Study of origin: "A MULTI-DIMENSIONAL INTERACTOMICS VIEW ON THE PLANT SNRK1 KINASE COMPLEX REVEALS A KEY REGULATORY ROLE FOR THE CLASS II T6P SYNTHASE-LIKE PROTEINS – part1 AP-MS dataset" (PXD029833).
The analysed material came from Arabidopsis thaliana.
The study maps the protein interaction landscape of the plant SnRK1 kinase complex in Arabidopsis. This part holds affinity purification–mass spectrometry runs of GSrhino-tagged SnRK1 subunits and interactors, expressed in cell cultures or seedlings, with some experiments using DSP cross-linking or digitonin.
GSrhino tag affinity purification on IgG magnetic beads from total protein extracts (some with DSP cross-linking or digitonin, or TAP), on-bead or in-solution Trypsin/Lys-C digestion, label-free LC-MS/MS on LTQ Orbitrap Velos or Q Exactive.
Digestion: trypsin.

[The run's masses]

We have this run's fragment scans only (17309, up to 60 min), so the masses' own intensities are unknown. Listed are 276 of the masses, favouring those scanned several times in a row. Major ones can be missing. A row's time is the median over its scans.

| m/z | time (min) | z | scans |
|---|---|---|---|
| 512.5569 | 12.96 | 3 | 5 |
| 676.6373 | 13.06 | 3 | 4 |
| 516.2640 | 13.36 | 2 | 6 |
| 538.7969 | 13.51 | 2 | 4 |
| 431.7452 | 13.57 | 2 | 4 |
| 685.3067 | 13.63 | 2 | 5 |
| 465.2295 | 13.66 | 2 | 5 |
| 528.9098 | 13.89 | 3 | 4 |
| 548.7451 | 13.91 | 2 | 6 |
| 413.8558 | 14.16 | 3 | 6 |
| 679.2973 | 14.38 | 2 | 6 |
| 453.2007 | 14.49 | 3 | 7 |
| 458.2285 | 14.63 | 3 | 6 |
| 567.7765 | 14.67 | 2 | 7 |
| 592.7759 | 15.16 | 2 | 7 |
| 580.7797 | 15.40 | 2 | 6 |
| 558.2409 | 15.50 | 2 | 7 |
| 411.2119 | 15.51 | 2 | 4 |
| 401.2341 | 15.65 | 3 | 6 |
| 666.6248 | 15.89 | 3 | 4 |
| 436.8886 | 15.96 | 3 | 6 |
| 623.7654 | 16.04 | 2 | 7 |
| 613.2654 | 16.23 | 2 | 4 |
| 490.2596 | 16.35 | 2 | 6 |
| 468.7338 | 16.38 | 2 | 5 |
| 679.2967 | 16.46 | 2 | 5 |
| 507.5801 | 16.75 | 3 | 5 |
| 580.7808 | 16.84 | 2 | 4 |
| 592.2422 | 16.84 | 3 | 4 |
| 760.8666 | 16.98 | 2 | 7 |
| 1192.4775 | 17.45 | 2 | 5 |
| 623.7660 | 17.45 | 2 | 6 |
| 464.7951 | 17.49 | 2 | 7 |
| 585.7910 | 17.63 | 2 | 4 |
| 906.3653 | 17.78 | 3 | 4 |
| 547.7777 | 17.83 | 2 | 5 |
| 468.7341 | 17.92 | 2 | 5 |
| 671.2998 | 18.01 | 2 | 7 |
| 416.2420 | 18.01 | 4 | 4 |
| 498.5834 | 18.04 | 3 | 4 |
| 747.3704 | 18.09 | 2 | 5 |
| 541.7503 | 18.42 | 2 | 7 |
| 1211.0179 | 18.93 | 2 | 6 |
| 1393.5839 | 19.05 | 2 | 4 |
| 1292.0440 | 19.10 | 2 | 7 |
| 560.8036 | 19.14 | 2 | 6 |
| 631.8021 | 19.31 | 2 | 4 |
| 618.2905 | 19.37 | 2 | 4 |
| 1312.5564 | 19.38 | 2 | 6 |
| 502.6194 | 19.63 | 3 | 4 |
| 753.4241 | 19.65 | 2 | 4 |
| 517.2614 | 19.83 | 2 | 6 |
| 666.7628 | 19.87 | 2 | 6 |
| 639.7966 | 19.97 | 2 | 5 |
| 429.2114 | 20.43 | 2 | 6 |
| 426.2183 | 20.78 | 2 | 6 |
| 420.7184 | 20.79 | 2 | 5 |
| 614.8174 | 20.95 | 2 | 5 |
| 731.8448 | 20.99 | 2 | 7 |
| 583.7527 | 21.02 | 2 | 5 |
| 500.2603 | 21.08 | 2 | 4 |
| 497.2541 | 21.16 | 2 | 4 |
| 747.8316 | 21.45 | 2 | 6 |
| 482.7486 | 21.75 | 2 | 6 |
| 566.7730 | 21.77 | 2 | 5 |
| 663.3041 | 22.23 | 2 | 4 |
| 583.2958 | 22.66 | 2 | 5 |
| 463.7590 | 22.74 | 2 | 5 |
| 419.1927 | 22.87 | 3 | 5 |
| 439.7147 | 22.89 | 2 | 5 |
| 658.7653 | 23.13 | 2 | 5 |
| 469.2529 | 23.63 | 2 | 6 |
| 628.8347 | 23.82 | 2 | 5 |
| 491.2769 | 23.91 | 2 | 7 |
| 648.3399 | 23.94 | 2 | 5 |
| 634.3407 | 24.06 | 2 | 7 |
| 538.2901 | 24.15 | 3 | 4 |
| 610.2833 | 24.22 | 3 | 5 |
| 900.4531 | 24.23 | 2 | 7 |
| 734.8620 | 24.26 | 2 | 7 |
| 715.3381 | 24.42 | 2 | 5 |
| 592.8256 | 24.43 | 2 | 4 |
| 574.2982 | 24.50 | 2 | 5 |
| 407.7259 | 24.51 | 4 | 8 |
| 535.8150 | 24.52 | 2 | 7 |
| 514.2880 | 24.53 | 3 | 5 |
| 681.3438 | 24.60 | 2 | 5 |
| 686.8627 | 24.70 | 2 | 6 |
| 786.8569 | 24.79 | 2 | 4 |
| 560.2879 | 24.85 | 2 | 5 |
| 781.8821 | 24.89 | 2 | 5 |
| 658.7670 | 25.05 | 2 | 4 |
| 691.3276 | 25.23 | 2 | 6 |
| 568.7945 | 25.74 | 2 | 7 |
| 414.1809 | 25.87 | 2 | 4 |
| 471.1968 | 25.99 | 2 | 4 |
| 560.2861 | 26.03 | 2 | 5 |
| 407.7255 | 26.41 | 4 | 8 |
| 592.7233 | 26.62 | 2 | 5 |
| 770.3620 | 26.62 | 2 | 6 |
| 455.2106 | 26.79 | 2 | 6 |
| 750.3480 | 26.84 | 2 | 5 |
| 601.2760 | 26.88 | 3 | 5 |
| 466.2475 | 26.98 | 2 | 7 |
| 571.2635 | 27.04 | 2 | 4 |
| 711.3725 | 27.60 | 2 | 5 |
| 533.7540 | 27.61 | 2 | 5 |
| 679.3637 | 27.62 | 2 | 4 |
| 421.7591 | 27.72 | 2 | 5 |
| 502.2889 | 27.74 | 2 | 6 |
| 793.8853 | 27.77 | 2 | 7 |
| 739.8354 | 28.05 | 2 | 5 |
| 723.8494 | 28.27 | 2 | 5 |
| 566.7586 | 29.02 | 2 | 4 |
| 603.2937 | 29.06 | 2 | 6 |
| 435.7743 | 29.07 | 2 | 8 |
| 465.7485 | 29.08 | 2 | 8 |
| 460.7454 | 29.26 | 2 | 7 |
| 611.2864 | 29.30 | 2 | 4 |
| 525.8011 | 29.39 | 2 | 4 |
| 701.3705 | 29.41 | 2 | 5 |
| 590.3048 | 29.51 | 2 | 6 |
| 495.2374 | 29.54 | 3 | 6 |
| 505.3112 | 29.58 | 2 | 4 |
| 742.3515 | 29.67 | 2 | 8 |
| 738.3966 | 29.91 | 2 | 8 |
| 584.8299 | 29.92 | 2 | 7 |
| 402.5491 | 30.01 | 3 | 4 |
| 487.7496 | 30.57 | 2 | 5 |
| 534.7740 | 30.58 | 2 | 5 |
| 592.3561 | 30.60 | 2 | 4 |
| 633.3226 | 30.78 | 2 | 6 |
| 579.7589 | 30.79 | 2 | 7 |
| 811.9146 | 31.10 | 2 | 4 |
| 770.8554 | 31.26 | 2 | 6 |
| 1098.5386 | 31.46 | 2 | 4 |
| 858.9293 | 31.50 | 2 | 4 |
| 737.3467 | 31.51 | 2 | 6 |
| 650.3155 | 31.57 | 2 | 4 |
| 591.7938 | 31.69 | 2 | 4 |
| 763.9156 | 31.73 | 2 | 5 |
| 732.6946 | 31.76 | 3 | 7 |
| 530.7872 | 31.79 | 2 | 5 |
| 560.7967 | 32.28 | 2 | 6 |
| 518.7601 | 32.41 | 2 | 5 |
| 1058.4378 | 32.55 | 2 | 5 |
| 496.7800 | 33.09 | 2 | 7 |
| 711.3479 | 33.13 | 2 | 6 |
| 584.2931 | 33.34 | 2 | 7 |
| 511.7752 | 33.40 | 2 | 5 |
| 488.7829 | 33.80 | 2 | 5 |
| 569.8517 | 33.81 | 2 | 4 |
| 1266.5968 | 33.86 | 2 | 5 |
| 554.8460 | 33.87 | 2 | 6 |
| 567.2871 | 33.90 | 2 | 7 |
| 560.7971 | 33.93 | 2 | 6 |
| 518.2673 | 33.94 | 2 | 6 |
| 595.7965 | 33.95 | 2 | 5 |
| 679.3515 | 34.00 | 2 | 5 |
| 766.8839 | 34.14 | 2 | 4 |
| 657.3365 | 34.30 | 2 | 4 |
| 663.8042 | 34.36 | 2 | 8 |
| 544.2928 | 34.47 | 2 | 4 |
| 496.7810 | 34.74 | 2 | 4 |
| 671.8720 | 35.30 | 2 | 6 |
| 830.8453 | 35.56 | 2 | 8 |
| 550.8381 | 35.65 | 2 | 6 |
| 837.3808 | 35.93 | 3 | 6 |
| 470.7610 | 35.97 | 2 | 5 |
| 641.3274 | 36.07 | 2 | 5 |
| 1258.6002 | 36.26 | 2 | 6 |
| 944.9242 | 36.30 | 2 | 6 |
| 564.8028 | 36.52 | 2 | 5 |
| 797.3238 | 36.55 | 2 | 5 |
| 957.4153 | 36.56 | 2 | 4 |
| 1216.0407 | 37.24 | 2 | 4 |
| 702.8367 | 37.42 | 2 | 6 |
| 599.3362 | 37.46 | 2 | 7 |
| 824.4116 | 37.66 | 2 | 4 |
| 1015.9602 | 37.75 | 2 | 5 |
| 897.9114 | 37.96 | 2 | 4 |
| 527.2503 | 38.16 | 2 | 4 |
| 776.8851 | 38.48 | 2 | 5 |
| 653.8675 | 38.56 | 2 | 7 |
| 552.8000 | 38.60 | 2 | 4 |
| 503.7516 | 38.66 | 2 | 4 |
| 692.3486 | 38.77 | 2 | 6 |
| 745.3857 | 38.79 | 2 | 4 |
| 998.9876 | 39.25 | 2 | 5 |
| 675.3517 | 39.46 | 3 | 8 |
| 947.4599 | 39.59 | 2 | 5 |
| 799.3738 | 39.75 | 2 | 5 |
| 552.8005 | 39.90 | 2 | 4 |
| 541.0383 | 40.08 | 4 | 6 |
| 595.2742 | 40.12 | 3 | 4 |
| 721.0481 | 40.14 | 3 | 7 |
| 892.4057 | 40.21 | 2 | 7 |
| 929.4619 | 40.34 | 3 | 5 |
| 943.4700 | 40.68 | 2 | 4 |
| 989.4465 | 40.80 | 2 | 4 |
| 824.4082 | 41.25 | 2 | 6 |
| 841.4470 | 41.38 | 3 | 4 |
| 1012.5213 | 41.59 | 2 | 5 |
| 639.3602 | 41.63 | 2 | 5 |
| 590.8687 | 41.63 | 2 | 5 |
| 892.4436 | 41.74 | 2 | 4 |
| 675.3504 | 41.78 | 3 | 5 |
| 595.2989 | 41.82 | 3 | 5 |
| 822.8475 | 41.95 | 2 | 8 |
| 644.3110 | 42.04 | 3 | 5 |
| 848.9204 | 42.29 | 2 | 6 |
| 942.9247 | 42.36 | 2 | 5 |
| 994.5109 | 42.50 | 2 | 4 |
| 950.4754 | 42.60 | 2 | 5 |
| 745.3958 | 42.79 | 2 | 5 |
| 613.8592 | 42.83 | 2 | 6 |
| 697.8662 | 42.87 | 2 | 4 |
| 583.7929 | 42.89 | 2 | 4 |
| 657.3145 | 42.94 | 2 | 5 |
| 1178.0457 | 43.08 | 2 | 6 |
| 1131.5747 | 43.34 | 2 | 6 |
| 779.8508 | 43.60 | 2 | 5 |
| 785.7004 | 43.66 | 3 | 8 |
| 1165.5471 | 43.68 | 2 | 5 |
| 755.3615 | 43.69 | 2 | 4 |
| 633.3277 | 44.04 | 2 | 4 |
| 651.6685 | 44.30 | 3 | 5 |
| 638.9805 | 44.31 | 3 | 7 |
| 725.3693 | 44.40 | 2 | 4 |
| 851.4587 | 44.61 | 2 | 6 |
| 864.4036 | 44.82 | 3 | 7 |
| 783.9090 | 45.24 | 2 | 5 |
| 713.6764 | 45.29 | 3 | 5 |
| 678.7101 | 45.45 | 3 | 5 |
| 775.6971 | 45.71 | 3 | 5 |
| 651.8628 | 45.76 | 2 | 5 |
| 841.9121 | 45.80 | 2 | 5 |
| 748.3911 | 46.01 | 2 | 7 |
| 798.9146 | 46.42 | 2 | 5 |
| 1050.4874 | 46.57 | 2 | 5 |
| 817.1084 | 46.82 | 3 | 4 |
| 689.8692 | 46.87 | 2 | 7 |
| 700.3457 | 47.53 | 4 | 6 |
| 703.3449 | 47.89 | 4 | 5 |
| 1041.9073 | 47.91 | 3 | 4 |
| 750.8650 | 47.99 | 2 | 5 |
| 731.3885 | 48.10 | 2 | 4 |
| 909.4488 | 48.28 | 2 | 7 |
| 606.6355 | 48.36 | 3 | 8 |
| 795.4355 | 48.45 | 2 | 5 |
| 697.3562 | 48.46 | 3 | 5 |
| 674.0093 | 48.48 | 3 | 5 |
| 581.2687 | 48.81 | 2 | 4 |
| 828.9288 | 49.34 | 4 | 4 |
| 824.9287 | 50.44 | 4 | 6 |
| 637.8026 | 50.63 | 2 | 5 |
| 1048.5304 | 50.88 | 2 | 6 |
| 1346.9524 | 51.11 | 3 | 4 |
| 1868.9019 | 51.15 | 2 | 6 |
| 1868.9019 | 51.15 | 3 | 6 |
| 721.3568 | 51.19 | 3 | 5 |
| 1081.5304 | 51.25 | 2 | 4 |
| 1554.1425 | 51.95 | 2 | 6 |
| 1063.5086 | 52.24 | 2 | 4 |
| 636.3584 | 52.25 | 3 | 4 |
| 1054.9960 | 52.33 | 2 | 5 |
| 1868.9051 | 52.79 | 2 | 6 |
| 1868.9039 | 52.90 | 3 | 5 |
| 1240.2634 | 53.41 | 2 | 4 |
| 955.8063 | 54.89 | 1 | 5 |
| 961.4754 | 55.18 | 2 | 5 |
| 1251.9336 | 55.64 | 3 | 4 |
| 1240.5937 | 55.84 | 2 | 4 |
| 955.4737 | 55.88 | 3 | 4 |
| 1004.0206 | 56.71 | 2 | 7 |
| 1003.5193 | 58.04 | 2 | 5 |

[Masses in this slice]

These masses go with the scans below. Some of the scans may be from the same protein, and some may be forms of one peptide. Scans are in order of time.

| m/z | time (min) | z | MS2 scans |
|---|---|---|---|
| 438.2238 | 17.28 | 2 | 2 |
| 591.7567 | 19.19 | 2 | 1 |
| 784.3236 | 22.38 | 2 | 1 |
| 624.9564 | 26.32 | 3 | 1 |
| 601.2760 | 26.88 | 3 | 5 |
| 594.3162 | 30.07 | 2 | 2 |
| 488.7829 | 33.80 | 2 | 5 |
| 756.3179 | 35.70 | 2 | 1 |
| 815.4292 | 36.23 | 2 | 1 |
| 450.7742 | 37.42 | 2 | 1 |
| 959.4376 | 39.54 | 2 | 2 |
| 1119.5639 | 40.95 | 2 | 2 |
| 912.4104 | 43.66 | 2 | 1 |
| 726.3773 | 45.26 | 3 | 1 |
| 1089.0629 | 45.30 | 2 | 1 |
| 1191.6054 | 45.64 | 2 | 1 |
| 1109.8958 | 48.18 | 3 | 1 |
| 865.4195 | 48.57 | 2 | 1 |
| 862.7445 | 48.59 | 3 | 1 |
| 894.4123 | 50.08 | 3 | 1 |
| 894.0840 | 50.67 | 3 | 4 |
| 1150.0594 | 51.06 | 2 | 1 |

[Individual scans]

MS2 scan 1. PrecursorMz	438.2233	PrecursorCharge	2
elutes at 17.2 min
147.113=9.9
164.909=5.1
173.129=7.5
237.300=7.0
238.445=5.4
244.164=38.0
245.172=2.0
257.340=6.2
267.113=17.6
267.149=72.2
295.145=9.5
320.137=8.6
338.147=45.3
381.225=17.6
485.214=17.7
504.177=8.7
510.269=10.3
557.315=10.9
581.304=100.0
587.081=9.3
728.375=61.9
Shortlist:
1) FFAEHPK: 99%
Source protein: Serine carboxypeptidase-like 49 (SCPL49, P32826)
Peaks accounted for:
y1 147.11
y2 244.16
a2 267.15
b2 295.15
internal-AEH-H2O 320.14
internal-AEH 338.15
y3 381.23
internal-FAEH 485.21
y4 510.27
y5 581.30
y6 728.38

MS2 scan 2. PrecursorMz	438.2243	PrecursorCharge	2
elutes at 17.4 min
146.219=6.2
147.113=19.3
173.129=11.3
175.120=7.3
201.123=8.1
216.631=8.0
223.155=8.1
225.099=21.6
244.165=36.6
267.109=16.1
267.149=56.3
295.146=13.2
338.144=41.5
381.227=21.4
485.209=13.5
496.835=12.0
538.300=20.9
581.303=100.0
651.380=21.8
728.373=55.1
The same precursor as scan 1 and at about the same time. Shared peaks include that scan's b2, y1, y2, y3, y5 and y6.
Shortlist:
1) FFAEHPK: 98%
Source protein: Serine carboxypeptidase-like 49 (SCPL49, P32826)
Peaks accounted for:
y1 147.11
y2 244.17
internal-EH 267.11
a2 267.15
b2 295.15
internal-AEH 338.14
y3 381.23
y5 581.30
y6 728.37

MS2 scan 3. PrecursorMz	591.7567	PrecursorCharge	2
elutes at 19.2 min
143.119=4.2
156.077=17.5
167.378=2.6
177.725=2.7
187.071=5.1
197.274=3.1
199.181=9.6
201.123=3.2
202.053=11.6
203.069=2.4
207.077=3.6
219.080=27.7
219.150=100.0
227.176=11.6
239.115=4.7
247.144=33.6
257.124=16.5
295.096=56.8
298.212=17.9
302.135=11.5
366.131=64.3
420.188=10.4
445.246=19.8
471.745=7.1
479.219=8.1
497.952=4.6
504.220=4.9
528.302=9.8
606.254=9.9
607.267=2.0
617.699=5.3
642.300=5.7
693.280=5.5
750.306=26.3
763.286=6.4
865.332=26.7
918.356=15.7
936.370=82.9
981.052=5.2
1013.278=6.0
Shortlist:
1) FVADGSGEYTH: 99%
Source protein: Peroxiredoxin-2B (PRXIIB, Q9XEX2) (or a close relative)
Peaks accounted for:
y1 156.08
internal-AD 187.07
a2 219.15
y2-H2O 239.12
b2 247.14
y2 257.12
y3 420.19
y5 606.25
y6 693.28
y7 750.31
y8 865.33
y9-H2O 918.36
y9 936.37

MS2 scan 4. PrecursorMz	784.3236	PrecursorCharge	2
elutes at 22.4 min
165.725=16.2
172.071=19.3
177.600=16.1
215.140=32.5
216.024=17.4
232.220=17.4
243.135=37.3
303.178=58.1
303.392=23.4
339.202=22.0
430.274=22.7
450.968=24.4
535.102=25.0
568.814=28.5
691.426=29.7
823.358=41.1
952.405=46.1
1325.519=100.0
Shortlist:
1) IEDEEEEEFDQR: 90%
Source protein: F20P5.9 protein (At1g70190, O04527)
Peaks accounted for:
a2 215.14
b2 243.14
y2 303.18
y6 823.36
y7 952.41
y10 1325.52

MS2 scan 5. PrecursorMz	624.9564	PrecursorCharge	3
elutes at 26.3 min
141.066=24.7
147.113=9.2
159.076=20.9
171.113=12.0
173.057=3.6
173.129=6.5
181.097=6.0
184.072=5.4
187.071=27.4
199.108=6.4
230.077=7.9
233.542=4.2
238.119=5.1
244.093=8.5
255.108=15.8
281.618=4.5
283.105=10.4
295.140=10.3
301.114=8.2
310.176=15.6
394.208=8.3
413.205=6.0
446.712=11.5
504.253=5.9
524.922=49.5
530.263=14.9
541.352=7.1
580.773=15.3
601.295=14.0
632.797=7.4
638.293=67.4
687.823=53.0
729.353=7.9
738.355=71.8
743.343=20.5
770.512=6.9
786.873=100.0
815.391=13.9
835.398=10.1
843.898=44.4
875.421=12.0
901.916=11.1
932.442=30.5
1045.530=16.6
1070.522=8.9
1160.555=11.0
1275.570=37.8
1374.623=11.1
Shortlist:
1) ADGGPTVDDLGHHAGYYK: 99%
Source protein: Serine carboxypeptidase-like 49 (SCPL49, P32826)
Peaks accounted for:
y1 147.11
a2 159.08
internal-LG 171.11
internal-DG 173.06
internal-PT-H2O 181.10
b2 187.07
internal-PT 199.11
internal-DGG 230.08
b3 244.09
b4-H2O 283.11
b4 301.11
y2 310.18
internal-PTVD 413.21
y4 530.26
y10++ 580.77
y5 601.30
y11++ 638.29
y12++ 687.82
y13-H2O++ 729.35
y6 738.36
y14++ 786.87
y15++ 815.39
y16-NH3++ 835.40
y16++ 843.90
y7 875.42
y8 932.44
y9 1045.53
y10 1160.56
y11 1275.57
y12 1374.62

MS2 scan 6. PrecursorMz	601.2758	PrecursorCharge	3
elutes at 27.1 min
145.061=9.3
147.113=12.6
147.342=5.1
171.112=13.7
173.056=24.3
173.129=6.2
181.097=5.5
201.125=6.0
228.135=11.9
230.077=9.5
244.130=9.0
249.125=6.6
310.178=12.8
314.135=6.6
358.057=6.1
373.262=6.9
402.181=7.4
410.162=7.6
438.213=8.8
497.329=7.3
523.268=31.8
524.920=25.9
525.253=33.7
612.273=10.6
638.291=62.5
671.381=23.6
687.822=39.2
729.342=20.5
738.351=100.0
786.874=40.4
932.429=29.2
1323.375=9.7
Relative to scan 5, this peptide measures about 71.04 Da lighter. Shared peaks include that scan's y1, y2, y6, y8, y11++, y12++ and y14++. Shifted by that mass: scan 5's b3 to 173.06 (b2 here), b4 to 230.08 (b3 here).
Shortlist:
1) DGGPTVDDLGHHAGYYK: 99%
Source protein: Serine carboxypeptidase-like 49 (SCPL49, P32826)
Peaks accounted for:
a2 145.06
y1 147.11
internal-LG 171.11
b2 173.06
internal-TV-CO 173.13
internal-TV 201.13
b3 230.08
y2 310.18
b5-H2O 410.16
y7++ 438.21
y9++ 523.27
y14+++ 524.92
y14+++ isotope 525.25
y11++ 638.29
y12++ 687.82
y13-H2O++ 729.34
y6 738.35
y14++ 786.87
y8 932.43

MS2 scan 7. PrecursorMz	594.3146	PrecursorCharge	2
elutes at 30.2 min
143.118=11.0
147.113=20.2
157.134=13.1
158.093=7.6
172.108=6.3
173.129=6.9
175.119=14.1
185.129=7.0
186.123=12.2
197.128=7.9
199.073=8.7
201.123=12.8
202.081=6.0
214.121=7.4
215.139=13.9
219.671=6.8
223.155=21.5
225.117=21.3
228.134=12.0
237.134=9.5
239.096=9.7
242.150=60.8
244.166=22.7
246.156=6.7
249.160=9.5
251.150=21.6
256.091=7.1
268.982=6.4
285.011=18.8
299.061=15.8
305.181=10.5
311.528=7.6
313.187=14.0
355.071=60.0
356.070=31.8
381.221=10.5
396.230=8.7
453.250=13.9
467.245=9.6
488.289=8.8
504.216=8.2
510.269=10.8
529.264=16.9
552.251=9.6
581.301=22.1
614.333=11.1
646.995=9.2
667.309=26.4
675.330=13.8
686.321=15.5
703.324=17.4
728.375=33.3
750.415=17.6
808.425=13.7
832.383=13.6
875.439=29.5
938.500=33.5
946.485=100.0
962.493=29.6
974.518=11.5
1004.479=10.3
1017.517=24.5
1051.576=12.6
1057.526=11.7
Compared with scan 2, this peptide measures about 312.18 Da heavier. Recurring here: scan 2's y1, y2, y3, y5 and y6.
Shortlist:
1) LQAFFAEHPK: 99%
Source protein: Serine carboxypeptidase-like 49 (SCPL49, P32826)
Peaks accounted for:
y1 147.11
b2 242.15
y2 244.17
b3 313.19
y3 381.22
y4 510.27
y9-NH3++ 529.26
y5 581.30
y6 728.38
y7 875.44
y8 946.49
y9-NH3 1057.53

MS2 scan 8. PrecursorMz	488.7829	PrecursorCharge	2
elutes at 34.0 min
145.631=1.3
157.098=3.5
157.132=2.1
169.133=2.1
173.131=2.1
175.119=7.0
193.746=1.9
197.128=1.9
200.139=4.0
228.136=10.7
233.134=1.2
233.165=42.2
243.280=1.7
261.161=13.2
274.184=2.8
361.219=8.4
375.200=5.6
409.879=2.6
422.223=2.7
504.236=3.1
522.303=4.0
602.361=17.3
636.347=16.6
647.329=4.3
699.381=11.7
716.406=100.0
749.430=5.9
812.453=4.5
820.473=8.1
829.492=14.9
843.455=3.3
Shortlist:
1) FLNLQSVR: 99%
Source protein: Serine carboxypeptidase-like 49 (SCPL49, P32826)
Peaks accounted for:
y1 175.12
a2 233.17
b2 261.16
y2 274.18
y3 361.22
b3 375.20
y5 602.36
y6-NH3 699.38
y6 716.41
y7-NH3 812.45
y7 829.49
Probably mixed in: GVAINFVTR (2+), giving b2 157.10, b3 228.14, y4 522.30, y5 636.35, y6 749.43, y7 820.47

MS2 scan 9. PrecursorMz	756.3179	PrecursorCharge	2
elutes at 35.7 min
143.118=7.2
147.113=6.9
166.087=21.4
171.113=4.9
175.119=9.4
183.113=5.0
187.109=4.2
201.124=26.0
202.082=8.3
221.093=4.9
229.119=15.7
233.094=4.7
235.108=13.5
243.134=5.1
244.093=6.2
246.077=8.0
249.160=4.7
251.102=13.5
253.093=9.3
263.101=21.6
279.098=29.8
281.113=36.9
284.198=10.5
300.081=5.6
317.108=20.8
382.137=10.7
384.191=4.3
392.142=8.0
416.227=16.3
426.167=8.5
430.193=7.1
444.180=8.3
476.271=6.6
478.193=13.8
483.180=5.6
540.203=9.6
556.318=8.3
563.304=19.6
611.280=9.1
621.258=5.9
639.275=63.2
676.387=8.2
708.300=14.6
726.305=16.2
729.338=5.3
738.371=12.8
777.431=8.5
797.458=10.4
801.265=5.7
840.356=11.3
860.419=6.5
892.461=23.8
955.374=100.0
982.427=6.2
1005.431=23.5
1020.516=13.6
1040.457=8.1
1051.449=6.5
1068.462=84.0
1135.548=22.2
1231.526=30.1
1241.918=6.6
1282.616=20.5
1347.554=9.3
Shortlist:
1) HDETGVSNDLYDF: 99%
Source protein: Serine carboxypeptidase-like 49 (SCPL49, P32826)
Peaks accounted for:
y1 166.09
internal-VS 187.11
internal-DL-CO 201.12
internal-SN 202.08
internal-DL 229.12
internal-YD-CO 251.10
b2 253.09
y2-H2O 263.10
internal-YD 279.10
y2 281.11
internal-SND 317.11
b3 382.14
y3-H2O 426.17
internal-SNDL 430.19
y3 444.18
b9++ 478.19
b4 483.18
b5 540.20
a6 611.28
b6-H2O 621.26
b6 639.28
b7-H2O 708.30
b7 726.31
b8 840.36
b9 955.37
b10 1068.46
b11 1231.53

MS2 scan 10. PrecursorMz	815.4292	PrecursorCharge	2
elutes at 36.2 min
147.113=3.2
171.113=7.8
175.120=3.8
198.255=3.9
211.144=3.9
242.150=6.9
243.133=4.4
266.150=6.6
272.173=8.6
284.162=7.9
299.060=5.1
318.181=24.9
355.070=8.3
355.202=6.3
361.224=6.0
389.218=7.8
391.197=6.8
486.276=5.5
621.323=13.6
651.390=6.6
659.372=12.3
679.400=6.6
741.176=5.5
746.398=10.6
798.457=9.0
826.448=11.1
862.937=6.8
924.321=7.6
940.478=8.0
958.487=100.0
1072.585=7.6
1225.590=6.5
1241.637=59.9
Shortlist:
1) LGFAPSVPDSPVSAGTK: 99%
Source protein: Polyribonucleotide nucleotidyltransferase 2, mitochondrial (PNP2, Q9S7G6)
Peaks accounted for:
y1 147.11
b2 171.11
internal-PSV-H2O 266.15
internal-PSV 284.16
b3 318.18
a4 361.22
b4 389.22
b5 486.28
y13++ 621.32
y7 659.37
y8 746.40
y10-H2O 940.48
y10 958.49
y13 1241.64

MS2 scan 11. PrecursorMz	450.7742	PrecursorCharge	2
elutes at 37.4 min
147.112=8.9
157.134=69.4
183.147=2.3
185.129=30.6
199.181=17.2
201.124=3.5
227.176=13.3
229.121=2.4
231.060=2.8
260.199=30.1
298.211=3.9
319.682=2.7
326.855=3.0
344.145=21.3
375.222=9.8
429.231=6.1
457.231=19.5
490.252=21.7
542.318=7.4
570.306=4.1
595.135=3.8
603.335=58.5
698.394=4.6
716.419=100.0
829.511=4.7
Shortlist:
1) ALLLDDLK: 99%
Source protein: Peroxiredoxin-2B (PRXIIB, Q9XEX2)
Peaks accounted for:
y1 147.11
a2 157.13
b2 185.13
internal-LL-CO 199.18
internal-LD-CO 201.12
internal-LL 227.18
internal-LD 229.12
internal-DD 231.06
y2 260.20
b3 298.21
internal-LDD 344.15
y3 375.22
internal-LLDD 457.23
y4 490.25
y5 603.34
y6 716.42
y7 829.51

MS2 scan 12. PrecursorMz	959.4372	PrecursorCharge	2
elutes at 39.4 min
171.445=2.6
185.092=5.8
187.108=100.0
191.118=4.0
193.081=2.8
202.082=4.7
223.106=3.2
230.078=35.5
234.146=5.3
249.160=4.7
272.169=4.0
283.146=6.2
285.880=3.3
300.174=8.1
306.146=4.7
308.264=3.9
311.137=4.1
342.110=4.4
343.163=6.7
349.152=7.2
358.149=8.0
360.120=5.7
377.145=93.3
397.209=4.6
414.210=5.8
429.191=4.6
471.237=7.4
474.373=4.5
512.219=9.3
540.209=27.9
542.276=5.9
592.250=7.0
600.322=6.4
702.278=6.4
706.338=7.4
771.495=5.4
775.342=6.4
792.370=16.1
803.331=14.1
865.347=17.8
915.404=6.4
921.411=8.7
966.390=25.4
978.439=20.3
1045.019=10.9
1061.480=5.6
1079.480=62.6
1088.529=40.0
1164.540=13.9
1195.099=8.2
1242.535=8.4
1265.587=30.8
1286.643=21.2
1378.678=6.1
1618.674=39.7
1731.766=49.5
Shortlist:
1) NDFYITGESYAGHYIPA: 99%
Source protein: Serine carboxypeptidase-like 49 (SCPL49, P32826) (or a close relative)
Peaks accounted for:
y2 187.11
a2 202.08
b2 230.08
internal-FY-CO 283.15
internal-FY 311.14
a3 349.15
internal-GHY 358.15
b3-NH3 360.12
b3 377.15
internal-YAGH 429.19
internal-GHYI 471.24
b4 540.21
y5 600.32
y11 1164.54
y12 1265.59
y13 1378.68
b14 1618.67
b15 1731.77

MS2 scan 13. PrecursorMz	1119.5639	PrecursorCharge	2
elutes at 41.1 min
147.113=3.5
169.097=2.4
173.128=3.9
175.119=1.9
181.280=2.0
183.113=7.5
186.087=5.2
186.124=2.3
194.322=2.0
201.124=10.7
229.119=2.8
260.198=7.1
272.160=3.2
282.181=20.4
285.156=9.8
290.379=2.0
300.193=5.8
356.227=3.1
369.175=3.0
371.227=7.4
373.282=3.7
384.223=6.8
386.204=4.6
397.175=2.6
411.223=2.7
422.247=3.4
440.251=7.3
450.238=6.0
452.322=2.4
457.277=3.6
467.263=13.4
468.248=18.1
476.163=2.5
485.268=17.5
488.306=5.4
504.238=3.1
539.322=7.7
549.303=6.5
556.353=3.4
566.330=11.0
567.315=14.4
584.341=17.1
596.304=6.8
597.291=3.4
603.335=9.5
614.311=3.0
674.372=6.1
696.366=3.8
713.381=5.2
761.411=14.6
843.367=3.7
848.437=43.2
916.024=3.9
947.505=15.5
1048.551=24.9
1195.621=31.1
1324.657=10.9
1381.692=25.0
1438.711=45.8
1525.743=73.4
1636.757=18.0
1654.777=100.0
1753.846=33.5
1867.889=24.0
Shortlist:
1) VTVANVESGGEFTVSSADDILK: 99%
Source protein: Peroxiredoxin-2B (PRXIIB, Q9XEX2)
Peaks accounted for:
y1 147.11
a2 173.13
b2-H2O 183.11
internal-AN 186.09
b2 201.12
internal-VE 229.12
y2 260.20
internal-TVA 272.16
b3-H2O 282.18
internal-VAN 285.16
b3 300.19
b4 371.23
y3 373.28
internal-VANV 384.22
internal-TVAN 386.20
a5 457.28
b5-H2O 467.26
b5-NH3 468.25
b5 485.27
y4 488.31
b6-H2O 566.33
b6-NH3 567.32
b6 584.34
y5 603.34
y6 674.37
b7-NH3 696.37
b7 713.38
y7 761.41
y8 848.44
y9 947.51
y10 1048.55
y11 1195.62
y12 1324.66
y13 1381.69
y14 1438.71
y15 1525.74
y16-H2O 1636.76
y16 1654.78
y17 1753.85
y18 1867.89

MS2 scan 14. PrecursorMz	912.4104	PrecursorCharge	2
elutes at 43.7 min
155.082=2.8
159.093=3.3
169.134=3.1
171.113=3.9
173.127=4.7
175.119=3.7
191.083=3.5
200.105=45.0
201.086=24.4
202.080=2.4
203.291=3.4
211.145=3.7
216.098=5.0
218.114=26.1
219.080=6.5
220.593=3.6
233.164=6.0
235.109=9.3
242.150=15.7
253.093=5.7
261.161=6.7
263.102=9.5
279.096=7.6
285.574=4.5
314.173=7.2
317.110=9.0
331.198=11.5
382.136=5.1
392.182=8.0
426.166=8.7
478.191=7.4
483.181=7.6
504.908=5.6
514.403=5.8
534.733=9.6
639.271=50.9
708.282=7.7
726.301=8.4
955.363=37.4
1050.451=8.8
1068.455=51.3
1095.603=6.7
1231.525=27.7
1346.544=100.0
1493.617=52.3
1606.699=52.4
Compared with scan 9, the neutral mass is about 312.18 Da heavier. The peaks in common include scan 9's b3, b4, b6, b7, b9, b9++, b10 and b11.
Shortlist:
1) HDETGVSNDLYDFLQA: 99%
Source protein: Serine carboxypeptidase-like 49 (SCPL49, P32826)
Peaks accounted for:
y2-H2O 200.11
y2-NH3 201.09
internal-SN 202.08
y2 218.11
internal-FL-CO 233.16
internal-DF-CO 235.11
internal-LQ 242.15
b2 253.09
internal-FL 261.16
internal-DF 263.10
internal-YD 279.10
y3-NH3 314.17
internal-SND 317.11
y3 331.20
b3 382.14
internal-DLY 392.18
internal-YDF 426.17
b9++ 478.19
b4 483.18
b10++ 534.73
b6 639.27
b7 726.30
b9 955.36
b10-H2O 1050.45
b10 1068.46
b11 1231.53
b12 1346.54
b13 1493.62
b14 1606.70

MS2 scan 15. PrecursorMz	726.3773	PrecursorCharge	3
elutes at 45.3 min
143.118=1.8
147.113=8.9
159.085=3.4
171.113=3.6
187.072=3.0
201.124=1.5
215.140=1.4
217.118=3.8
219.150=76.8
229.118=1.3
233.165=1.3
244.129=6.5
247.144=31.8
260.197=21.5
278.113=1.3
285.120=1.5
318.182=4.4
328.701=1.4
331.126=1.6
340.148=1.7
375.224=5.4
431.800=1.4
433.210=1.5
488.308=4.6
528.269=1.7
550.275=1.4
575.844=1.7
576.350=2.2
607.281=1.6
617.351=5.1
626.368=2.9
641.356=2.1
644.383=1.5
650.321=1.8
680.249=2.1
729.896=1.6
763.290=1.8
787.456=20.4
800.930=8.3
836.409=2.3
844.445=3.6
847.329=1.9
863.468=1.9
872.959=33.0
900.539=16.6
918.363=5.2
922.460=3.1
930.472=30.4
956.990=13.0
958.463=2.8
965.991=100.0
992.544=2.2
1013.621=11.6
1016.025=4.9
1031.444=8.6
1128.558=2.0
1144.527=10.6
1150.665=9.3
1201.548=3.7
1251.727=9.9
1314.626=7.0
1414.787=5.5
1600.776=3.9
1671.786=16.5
Compared with scan 3, the neutral mass is about 994.61 Da heavier. Shared peaks include that scan's b2. Moved by the same mass: that scan's y2 to 1251.73 (y11 here), y3 to 1414.79 (y12 here).
Shortlist:
1) FVADGSGEYTHLLGLELDLK: 99%
Source protein: Peroxiredoxin-2B (PRXIIB, Q9XEX2) (or a close relative)
Peaks accounted for:
internal-VA-CO 143.12
y1 147.11
internal-VA 171.11
internal-AD 187.07
internal-LD-CO 201.12
a2 219.15
internal-LD 229.12
b2 247.14
y2 260.20
b3 318.18
internal-ADGS 331.13
y3 375.22
b4 433.21
y4 488.31
y10++ 575.84
y10++ isotope 576.35
y5 617.35
y11++ 626.37
y7 787.46
y14++ 800.93
b16-H2O++ 836.41
y15++ 844.45
y16++ 872.96
y8 900.54
y17++ 930.47
y18-H2O++ 956.99
y18++ 965.99
y9 1013.62
y11 1251.73
y12 1414.79
b16-H2O 1671.79

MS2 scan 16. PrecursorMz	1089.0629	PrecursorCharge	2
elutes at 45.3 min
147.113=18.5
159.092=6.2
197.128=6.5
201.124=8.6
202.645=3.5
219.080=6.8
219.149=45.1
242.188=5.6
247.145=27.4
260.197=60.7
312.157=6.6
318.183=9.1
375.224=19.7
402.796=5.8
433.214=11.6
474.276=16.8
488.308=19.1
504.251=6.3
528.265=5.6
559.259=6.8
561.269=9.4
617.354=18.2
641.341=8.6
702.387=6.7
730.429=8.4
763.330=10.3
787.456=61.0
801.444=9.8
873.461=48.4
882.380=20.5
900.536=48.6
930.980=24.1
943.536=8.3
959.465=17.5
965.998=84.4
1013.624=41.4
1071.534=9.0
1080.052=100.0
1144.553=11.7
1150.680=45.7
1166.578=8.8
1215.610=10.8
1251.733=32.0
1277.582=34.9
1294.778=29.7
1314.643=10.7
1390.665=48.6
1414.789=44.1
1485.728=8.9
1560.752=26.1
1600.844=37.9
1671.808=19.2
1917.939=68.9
The same neutral mass as scan 15, at another charge and at about the same time. Recurring here: scan 15's y4, y5, y7, y8, y9, y11, y12 and y18++.
Shortlist:
1) FVADGSGEYTHLLGLELDLK: 99%
Source protein: Peroxiredoxin-2B (PRXIIB, Q9XEX2) (or a close relative)
Peaks accounted for:
y1 147.11
a2 219.15
y2-H2O 242.19
b2 247.15
y2 260.20
b3 318.18
y3 375.22
b4 433.21
y4 488.31
b6-H2O 559.26
y5 617.35
y6 730.43
b8 763.33
y7 787.46
y8 900.54
b18++ 959.47
y18++ 966.00
y9 1013.62
p-H2O++ 1080.05
y10 1150.68
y11 1251.73
b12 1277.58
b13 1390.67
y12 1414.79
b15 1560.75
y14 1600.84
b16-H2O 1671.81
b18 1917.94

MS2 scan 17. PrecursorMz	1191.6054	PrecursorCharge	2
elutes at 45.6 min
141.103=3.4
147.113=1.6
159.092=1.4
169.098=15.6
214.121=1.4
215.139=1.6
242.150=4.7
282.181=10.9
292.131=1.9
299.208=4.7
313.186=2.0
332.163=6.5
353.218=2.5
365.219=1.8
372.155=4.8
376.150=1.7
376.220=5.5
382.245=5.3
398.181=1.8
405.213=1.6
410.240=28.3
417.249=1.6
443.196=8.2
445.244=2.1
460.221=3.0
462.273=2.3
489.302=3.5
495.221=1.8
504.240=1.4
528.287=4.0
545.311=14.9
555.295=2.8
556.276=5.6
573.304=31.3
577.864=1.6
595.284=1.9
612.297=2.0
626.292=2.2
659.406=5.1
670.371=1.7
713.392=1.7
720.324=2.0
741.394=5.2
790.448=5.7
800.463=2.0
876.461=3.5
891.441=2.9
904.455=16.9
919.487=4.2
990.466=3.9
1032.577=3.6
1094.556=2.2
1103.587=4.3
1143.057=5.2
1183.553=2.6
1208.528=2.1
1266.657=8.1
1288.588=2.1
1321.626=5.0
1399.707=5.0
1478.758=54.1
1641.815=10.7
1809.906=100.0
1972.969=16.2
Shortlist:
1) PALQYPAYPDYALEMGLITQK: 99%
Source protein: Serine carboxypeptidase-like 49 (SCPL49, P32826)
Peaks accounted for:
a2 141.10
y1 147.11
b2 169.10
internal-IT 215.14
internal-LQ 242.15
b3 282.18
internal-QY 292.13
internal-ALQ 313.19
internal-YPA 332.16
internal-YPD 376.15
y3 376.22
a4 382.25
internal-LQY 405.21
b4 410.24
internal-QYPA 460.22
y4 489.30
internal-YPAY 495.22
a5 545.31
b5-H2O 555.30
b5-NH3 556.28
b5 573.30
y6 659.41
b7 741.39
y7 790.45
a8 876.46
b8 904.46
y8 919.49
y9 1032.58
y13 1478.76
y14 1641.82
y16 1809.91
y17 1972.97

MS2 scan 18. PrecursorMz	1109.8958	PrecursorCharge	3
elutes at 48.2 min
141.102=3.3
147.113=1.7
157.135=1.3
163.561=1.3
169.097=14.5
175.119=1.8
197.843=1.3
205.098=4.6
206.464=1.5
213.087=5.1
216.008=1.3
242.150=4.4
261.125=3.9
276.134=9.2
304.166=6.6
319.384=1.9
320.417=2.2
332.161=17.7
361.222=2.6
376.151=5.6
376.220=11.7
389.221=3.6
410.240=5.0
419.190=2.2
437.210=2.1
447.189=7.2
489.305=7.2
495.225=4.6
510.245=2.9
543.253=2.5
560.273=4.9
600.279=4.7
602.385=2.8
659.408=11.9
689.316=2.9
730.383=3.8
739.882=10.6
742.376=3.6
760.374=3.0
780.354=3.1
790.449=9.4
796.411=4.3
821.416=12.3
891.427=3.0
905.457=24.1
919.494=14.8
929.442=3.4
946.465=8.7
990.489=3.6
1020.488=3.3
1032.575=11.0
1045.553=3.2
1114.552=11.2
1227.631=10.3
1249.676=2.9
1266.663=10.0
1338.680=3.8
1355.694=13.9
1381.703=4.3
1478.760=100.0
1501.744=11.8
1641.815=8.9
Against scan 17, the neutral mass is about 945.47 Da heavier. The peaks in common include that scan's y3, y4, y6, y7, y8, y9, y13 and y14. Moved by the same mass: scan 17's b2 to 1114.55 (b12 here), b3 to 1227.63 (b13 here), b4 to 1355.69 (b14 here).
Shortlist:
1) GFAIGNGLTDPALQYPAYPDYALEMGLITQK: 99%
Source protein: Serine carboxypeptidase-like 49 (SCPL49, P32826)
Peaks accounted for:
internal-PA-CO 141.10
y1 147.11
internal-PA 169.10
b2 205.10
internal-DP 213.09
internal-LQ 242.15
internal-YP 261.13
b3 276.13
internal-YPA 332.16
a4 361.22
internal-YPD 376.15
y3 376.22
b4 389.22
internal-PALQ 410.24
internal-AYPD 447.19
y4 489.31
internal-YPAY 495.23
b6-NH3 543.25
b6 560.27
b7-NH3 600.28
y5 602.39
y6 659.41
internal-PDYALE 689.32
b8 730.38
y13++ 739.88
y7 790.45
y14++ 821.42
y16++ 905.46
y8 919.49
b10-NH3 929.44
b10 946.47
y9 1032.58
b12 1114.55
b13 1227.63
y11 1266.66
b14-NH3 1338.68
b14 1355.69
y12 1381.70
y13 1478.76
b15-NH3 1501.74
y14 1641.82

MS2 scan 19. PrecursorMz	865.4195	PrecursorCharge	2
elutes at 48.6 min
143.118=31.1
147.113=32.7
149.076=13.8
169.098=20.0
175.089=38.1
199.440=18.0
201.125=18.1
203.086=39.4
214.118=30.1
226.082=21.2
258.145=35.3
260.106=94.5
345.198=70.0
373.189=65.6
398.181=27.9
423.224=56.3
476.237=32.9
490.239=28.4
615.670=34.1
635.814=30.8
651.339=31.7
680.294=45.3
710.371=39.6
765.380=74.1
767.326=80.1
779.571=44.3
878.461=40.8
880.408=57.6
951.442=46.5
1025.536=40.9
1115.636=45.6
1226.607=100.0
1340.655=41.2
Shortlist:
1) AMGIMNSFINDIFEK: 99%
Source protein: Histone H2B.10 (At5g22880, Q9FFC0) (or a close relative)
Peaks accounted for:
y1 147.11
a2 175.09
b2 203.09
y2-H2O 258.15
b3 260.11
a4 345.20
b4 373.19
y3 423.22
y5 651.34
y6 765.38
y7 878.46
y8 1025.54
y10 1226.61

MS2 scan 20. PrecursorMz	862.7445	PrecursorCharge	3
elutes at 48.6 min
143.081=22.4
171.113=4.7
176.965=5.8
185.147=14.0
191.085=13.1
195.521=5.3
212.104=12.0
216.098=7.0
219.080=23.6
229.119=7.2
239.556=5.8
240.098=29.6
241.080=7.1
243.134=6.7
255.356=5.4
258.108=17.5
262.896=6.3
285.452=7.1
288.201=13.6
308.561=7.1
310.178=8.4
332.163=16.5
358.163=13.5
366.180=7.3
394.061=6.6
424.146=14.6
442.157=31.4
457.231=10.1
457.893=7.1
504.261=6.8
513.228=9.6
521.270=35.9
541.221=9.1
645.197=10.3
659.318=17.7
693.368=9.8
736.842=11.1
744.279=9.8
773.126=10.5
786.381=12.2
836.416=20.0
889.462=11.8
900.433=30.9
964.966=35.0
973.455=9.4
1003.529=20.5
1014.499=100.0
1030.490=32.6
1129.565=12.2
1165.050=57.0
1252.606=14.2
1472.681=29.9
Shortlist:
1) EQSDVVEEVVDEVVHAYHGGFNK: 90%
Source protein: Exocyst complex component SEC8 (SEC8, Q93YU5)
Peaks accounted for:
internal-QS 216.10
internal-VE 229.12
b2-H2O 240.10
b2-NH3 241.08
b2 258.11
b4-H2O 442.16
internal-VVEE 457.23
b5-H2O 541.22
y6 659.32
y13++ 736.84
y14++ 786.38
y16++ 900.43
y17++ 964.97
y18++ 1014.50
y9 1030.49
y10 1129.57
y21++ 1165.05
y13 1472.68

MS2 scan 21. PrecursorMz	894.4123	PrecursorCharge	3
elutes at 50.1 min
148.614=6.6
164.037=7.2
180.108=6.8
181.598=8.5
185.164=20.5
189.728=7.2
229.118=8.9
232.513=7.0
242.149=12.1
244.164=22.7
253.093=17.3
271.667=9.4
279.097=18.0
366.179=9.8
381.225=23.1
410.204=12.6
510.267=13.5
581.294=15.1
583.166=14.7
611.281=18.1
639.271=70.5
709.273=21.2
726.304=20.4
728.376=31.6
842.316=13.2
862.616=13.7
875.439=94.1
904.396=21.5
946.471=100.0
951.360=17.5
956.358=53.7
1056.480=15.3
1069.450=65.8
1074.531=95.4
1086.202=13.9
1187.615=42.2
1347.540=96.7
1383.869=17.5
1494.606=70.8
Relative to scan 14, this peptide measures about 857.41 Da heavier. The peaks in common include scan 14's b2, b6 and b7.
Shortlist:
1) HDETGVSN(deam)DLYDFLQAFFAEHPK: 95%
Source protein: Serine carboxypeptidase-like 49 (SCPL49, P32826)
Peaks accounted for:
internal-DL 229.12
internal-LQ 242.15
y2 244.16
b2 253.09
internal-YD 279.10
internal-AFF 366.18
y3 381.23
y4 510.27
y5 581.29
a6 611.28
b6 639.27
b7 726.30
y6 728.38
y7 875.44
y8 946.47
b9 956.36
b10 1069.45
y9 1074.53
y10 1187.62
b12 1347.54
b13 1494.61

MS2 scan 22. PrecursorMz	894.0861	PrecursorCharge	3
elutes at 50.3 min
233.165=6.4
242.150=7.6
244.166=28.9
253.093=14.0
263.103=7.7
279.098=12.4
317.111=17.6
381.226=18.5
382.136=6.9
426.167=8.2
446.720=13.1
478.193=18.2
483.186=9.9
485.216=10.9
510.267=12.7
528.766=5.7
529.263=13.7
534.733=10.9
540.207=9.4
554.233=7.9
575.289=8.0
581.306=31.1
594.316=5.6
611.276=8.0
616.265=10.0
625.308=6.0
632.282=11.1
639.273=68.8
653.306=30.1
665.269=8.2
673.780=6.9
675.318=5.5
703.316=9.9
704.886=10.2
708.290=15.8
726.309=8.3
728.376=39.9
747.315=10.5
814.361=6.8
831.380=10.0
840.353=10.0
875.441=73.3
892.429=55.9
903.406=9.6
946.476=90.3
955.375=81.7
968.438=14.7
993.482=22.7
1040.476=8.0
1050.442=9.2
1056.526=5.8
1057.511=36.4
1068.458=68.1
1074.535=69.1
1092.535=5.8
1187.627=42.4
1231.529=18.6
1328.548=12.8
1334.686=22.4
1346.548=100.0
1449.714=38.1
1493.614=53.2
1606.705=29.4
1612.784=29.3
Relative to scan 21, the neutral mass is about 0.98 Da lighter. Recurring here: that scan's y3, y4, y5, y6, y7, y8, y9 and y10. Shifted by that mass: that scan's b9 to 955.38, b10 to 1068.46, b12 to 1346.55, b13 to 1493.61.
Shortlist:
1) HDETGVSNDLYDFLQAFFAEHPK: 99%
Source protein: Serine carboxypeptidase-like 49 (SCPL49, P32826)
Peaks accounted for:
internal-LQ 242.15
y2 244.17
b2 253.09
internal-DF 263.10
internal-YD 279.10
internal-SND 317.11
y3 381.23
b3 382.14
internal-YDF 426.17
b9++ 478.19
b4 483.19
internal-FAEH 485.22
y4 510.27
y9-H2O++ 528.77
y9-NH3++ 529.26
b10++ 534.73
b5 540.21
y5 581.31
y10++ 594.32
a6 611.28
b11++ 616.27
b6 639.27
b12-NH3++ 665.27
b12++ 673.78
b7-H2O 708.29
b7 726.31
y6 728.38
b13++ 747.32
b8 840.35
y7 875.44
b16++ 903.41
y8 946.48
b9 955.38
b17-NH3++ 968.44
b10-H2O 1050.44
y9-H2O 1056.53
y9-NH3 1057.51
b10 1068.46
y9 1074.54
y10 1187.63
b11 1231.53
b12-H2O 1328.55
y11 1334.69
b12 1346.55
y12 1449.71
b13 1493.61
b14 1606.71
y13 1612.78

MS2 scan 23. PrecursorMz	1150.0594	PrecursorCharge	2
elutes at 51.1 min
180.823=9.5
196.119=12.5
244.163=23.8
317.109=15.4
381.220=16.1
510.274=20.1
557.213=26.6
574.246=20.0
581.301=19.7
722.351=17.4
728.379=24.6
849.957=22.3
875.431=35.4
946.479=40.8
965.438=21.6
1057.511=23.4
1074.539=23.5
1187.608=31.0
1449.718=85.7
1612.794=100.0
Compared with scan 22, this peptide measures about 381.13 Da lighter. Shared peaks include scan 22's y5, y6, y7, y8, y9, y10, y12 and y13. Moved by the same mass: scan 22's b9 to 574.25 (b6 here).
Shortlist:
1) TGVSNDLYDFLQAFFAEHPK: 99%
Source protein: Serine carboxypeptidase-like 49 (SCPL49, P32826)
Peaks accounted for:
y2 244.16
internal-SND 317.11
y3 381.22
y4 510.27
b6-NH3 557.21
b6 574.25
y5 581.30
y6 728.38
y7 875.43
y8 946.48
b9 965.44
y9-NH3 1057.51
y9 1074.54
y10 1187.61
y12 1449.72
y13 1612.79

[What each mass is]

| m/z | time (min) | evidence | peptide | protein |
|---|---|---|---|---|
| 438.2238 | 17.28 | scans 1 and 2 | FFAEHPK | SCPL49 |
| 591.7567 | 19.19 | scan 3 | FVADGSGEYTH | PRXIIB (or a close relative) |
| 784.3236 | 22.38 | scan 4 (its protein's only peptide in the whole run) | IEDEEEEEFDQR | F20P5.9 protein (O04527) (rests on one peptide) |
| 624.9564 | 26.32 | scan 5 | ADGGPTVDDLGHHAGYYK | SCPL49 |
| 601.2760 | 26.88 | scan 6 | DGGPTVDDLGHHAGYYK | SCPL49 |
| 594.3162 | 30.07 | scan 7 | LQAFFAEHPK | SCPL49 |
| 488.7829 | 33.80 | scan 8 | FLNLQSVR | SCPL49 |
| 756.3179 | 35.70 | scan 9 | HDETGVSNDLYDF | SCPL49 |
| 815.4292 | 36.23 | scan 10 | LGFAPSVPDSPVSAGTK | PNP2 |
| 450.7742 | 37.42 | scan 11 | ALLLDDLK | PRXIIB |
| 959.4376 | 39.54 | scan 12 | NDFYITGESYAGHYIPA | SCPL49 (or a close relative) |
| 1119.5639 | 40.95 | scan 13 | VTVANVESGGEFTVSSADDILK | PRXIIB |
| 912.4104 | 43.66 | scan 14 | HDETGVSNDLYDFLQA | SCPL49 |
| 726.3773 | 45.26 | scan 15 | FVADGSGEYTHLLGLELDLK | PRXIIB (or a close relative) |
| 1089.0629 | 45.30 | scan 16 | FVADGSGEYTHLLGLELDLK | PRXIIB (or a close relative) |
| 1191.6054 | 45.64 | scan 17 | PALQYPAYPDYALEMGLITQK | SCPL49 |
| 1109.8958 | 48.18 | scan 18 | GFAIGNGLTDPALQYPAYPDYALEMGLITQK | SCPL49 |
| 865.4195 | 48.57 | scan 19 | AMGIMNSFINDIFEK | At5g22880 (or a close relative) |
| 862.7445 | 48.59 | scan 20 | EQSDVVEEVVDEVVHAYHGGFNK | SEC8 |
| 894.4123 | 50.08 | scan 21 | HDETGVSN(deam)DLYDFLQAFFAEHPK | SCPL49 |
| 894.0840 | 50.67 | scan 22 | HDETGVSNDLYDFLQAFFAEHPK | SCPL49 |
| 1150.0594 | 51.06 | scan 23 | TGVSNDLYDFLQAFFAEHPK | SCPL49 |

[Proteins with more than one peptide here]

- Scans 1, 2, 5, 6, 7, 8, 9, 12, 14, 17, 18, 21, 22 and 23: 12 peptides of Serine carboxypeptidase-like 49 (SCPL49, P32826). These scans cover residues 88-105, 195-217, 221-237, 258-288 and 359-366 of its 516 residues. 1 of the peptides could also come from a close relative.
- Scans 3, 11, 13, 15 and 16: 4 peptides of Peroxiredoxin-2B (PRXIIB, Q9XEX2). These scans cover residues 100-119 and 131-160 of its 162 residues. 2 of the peptides could also come from a close relative.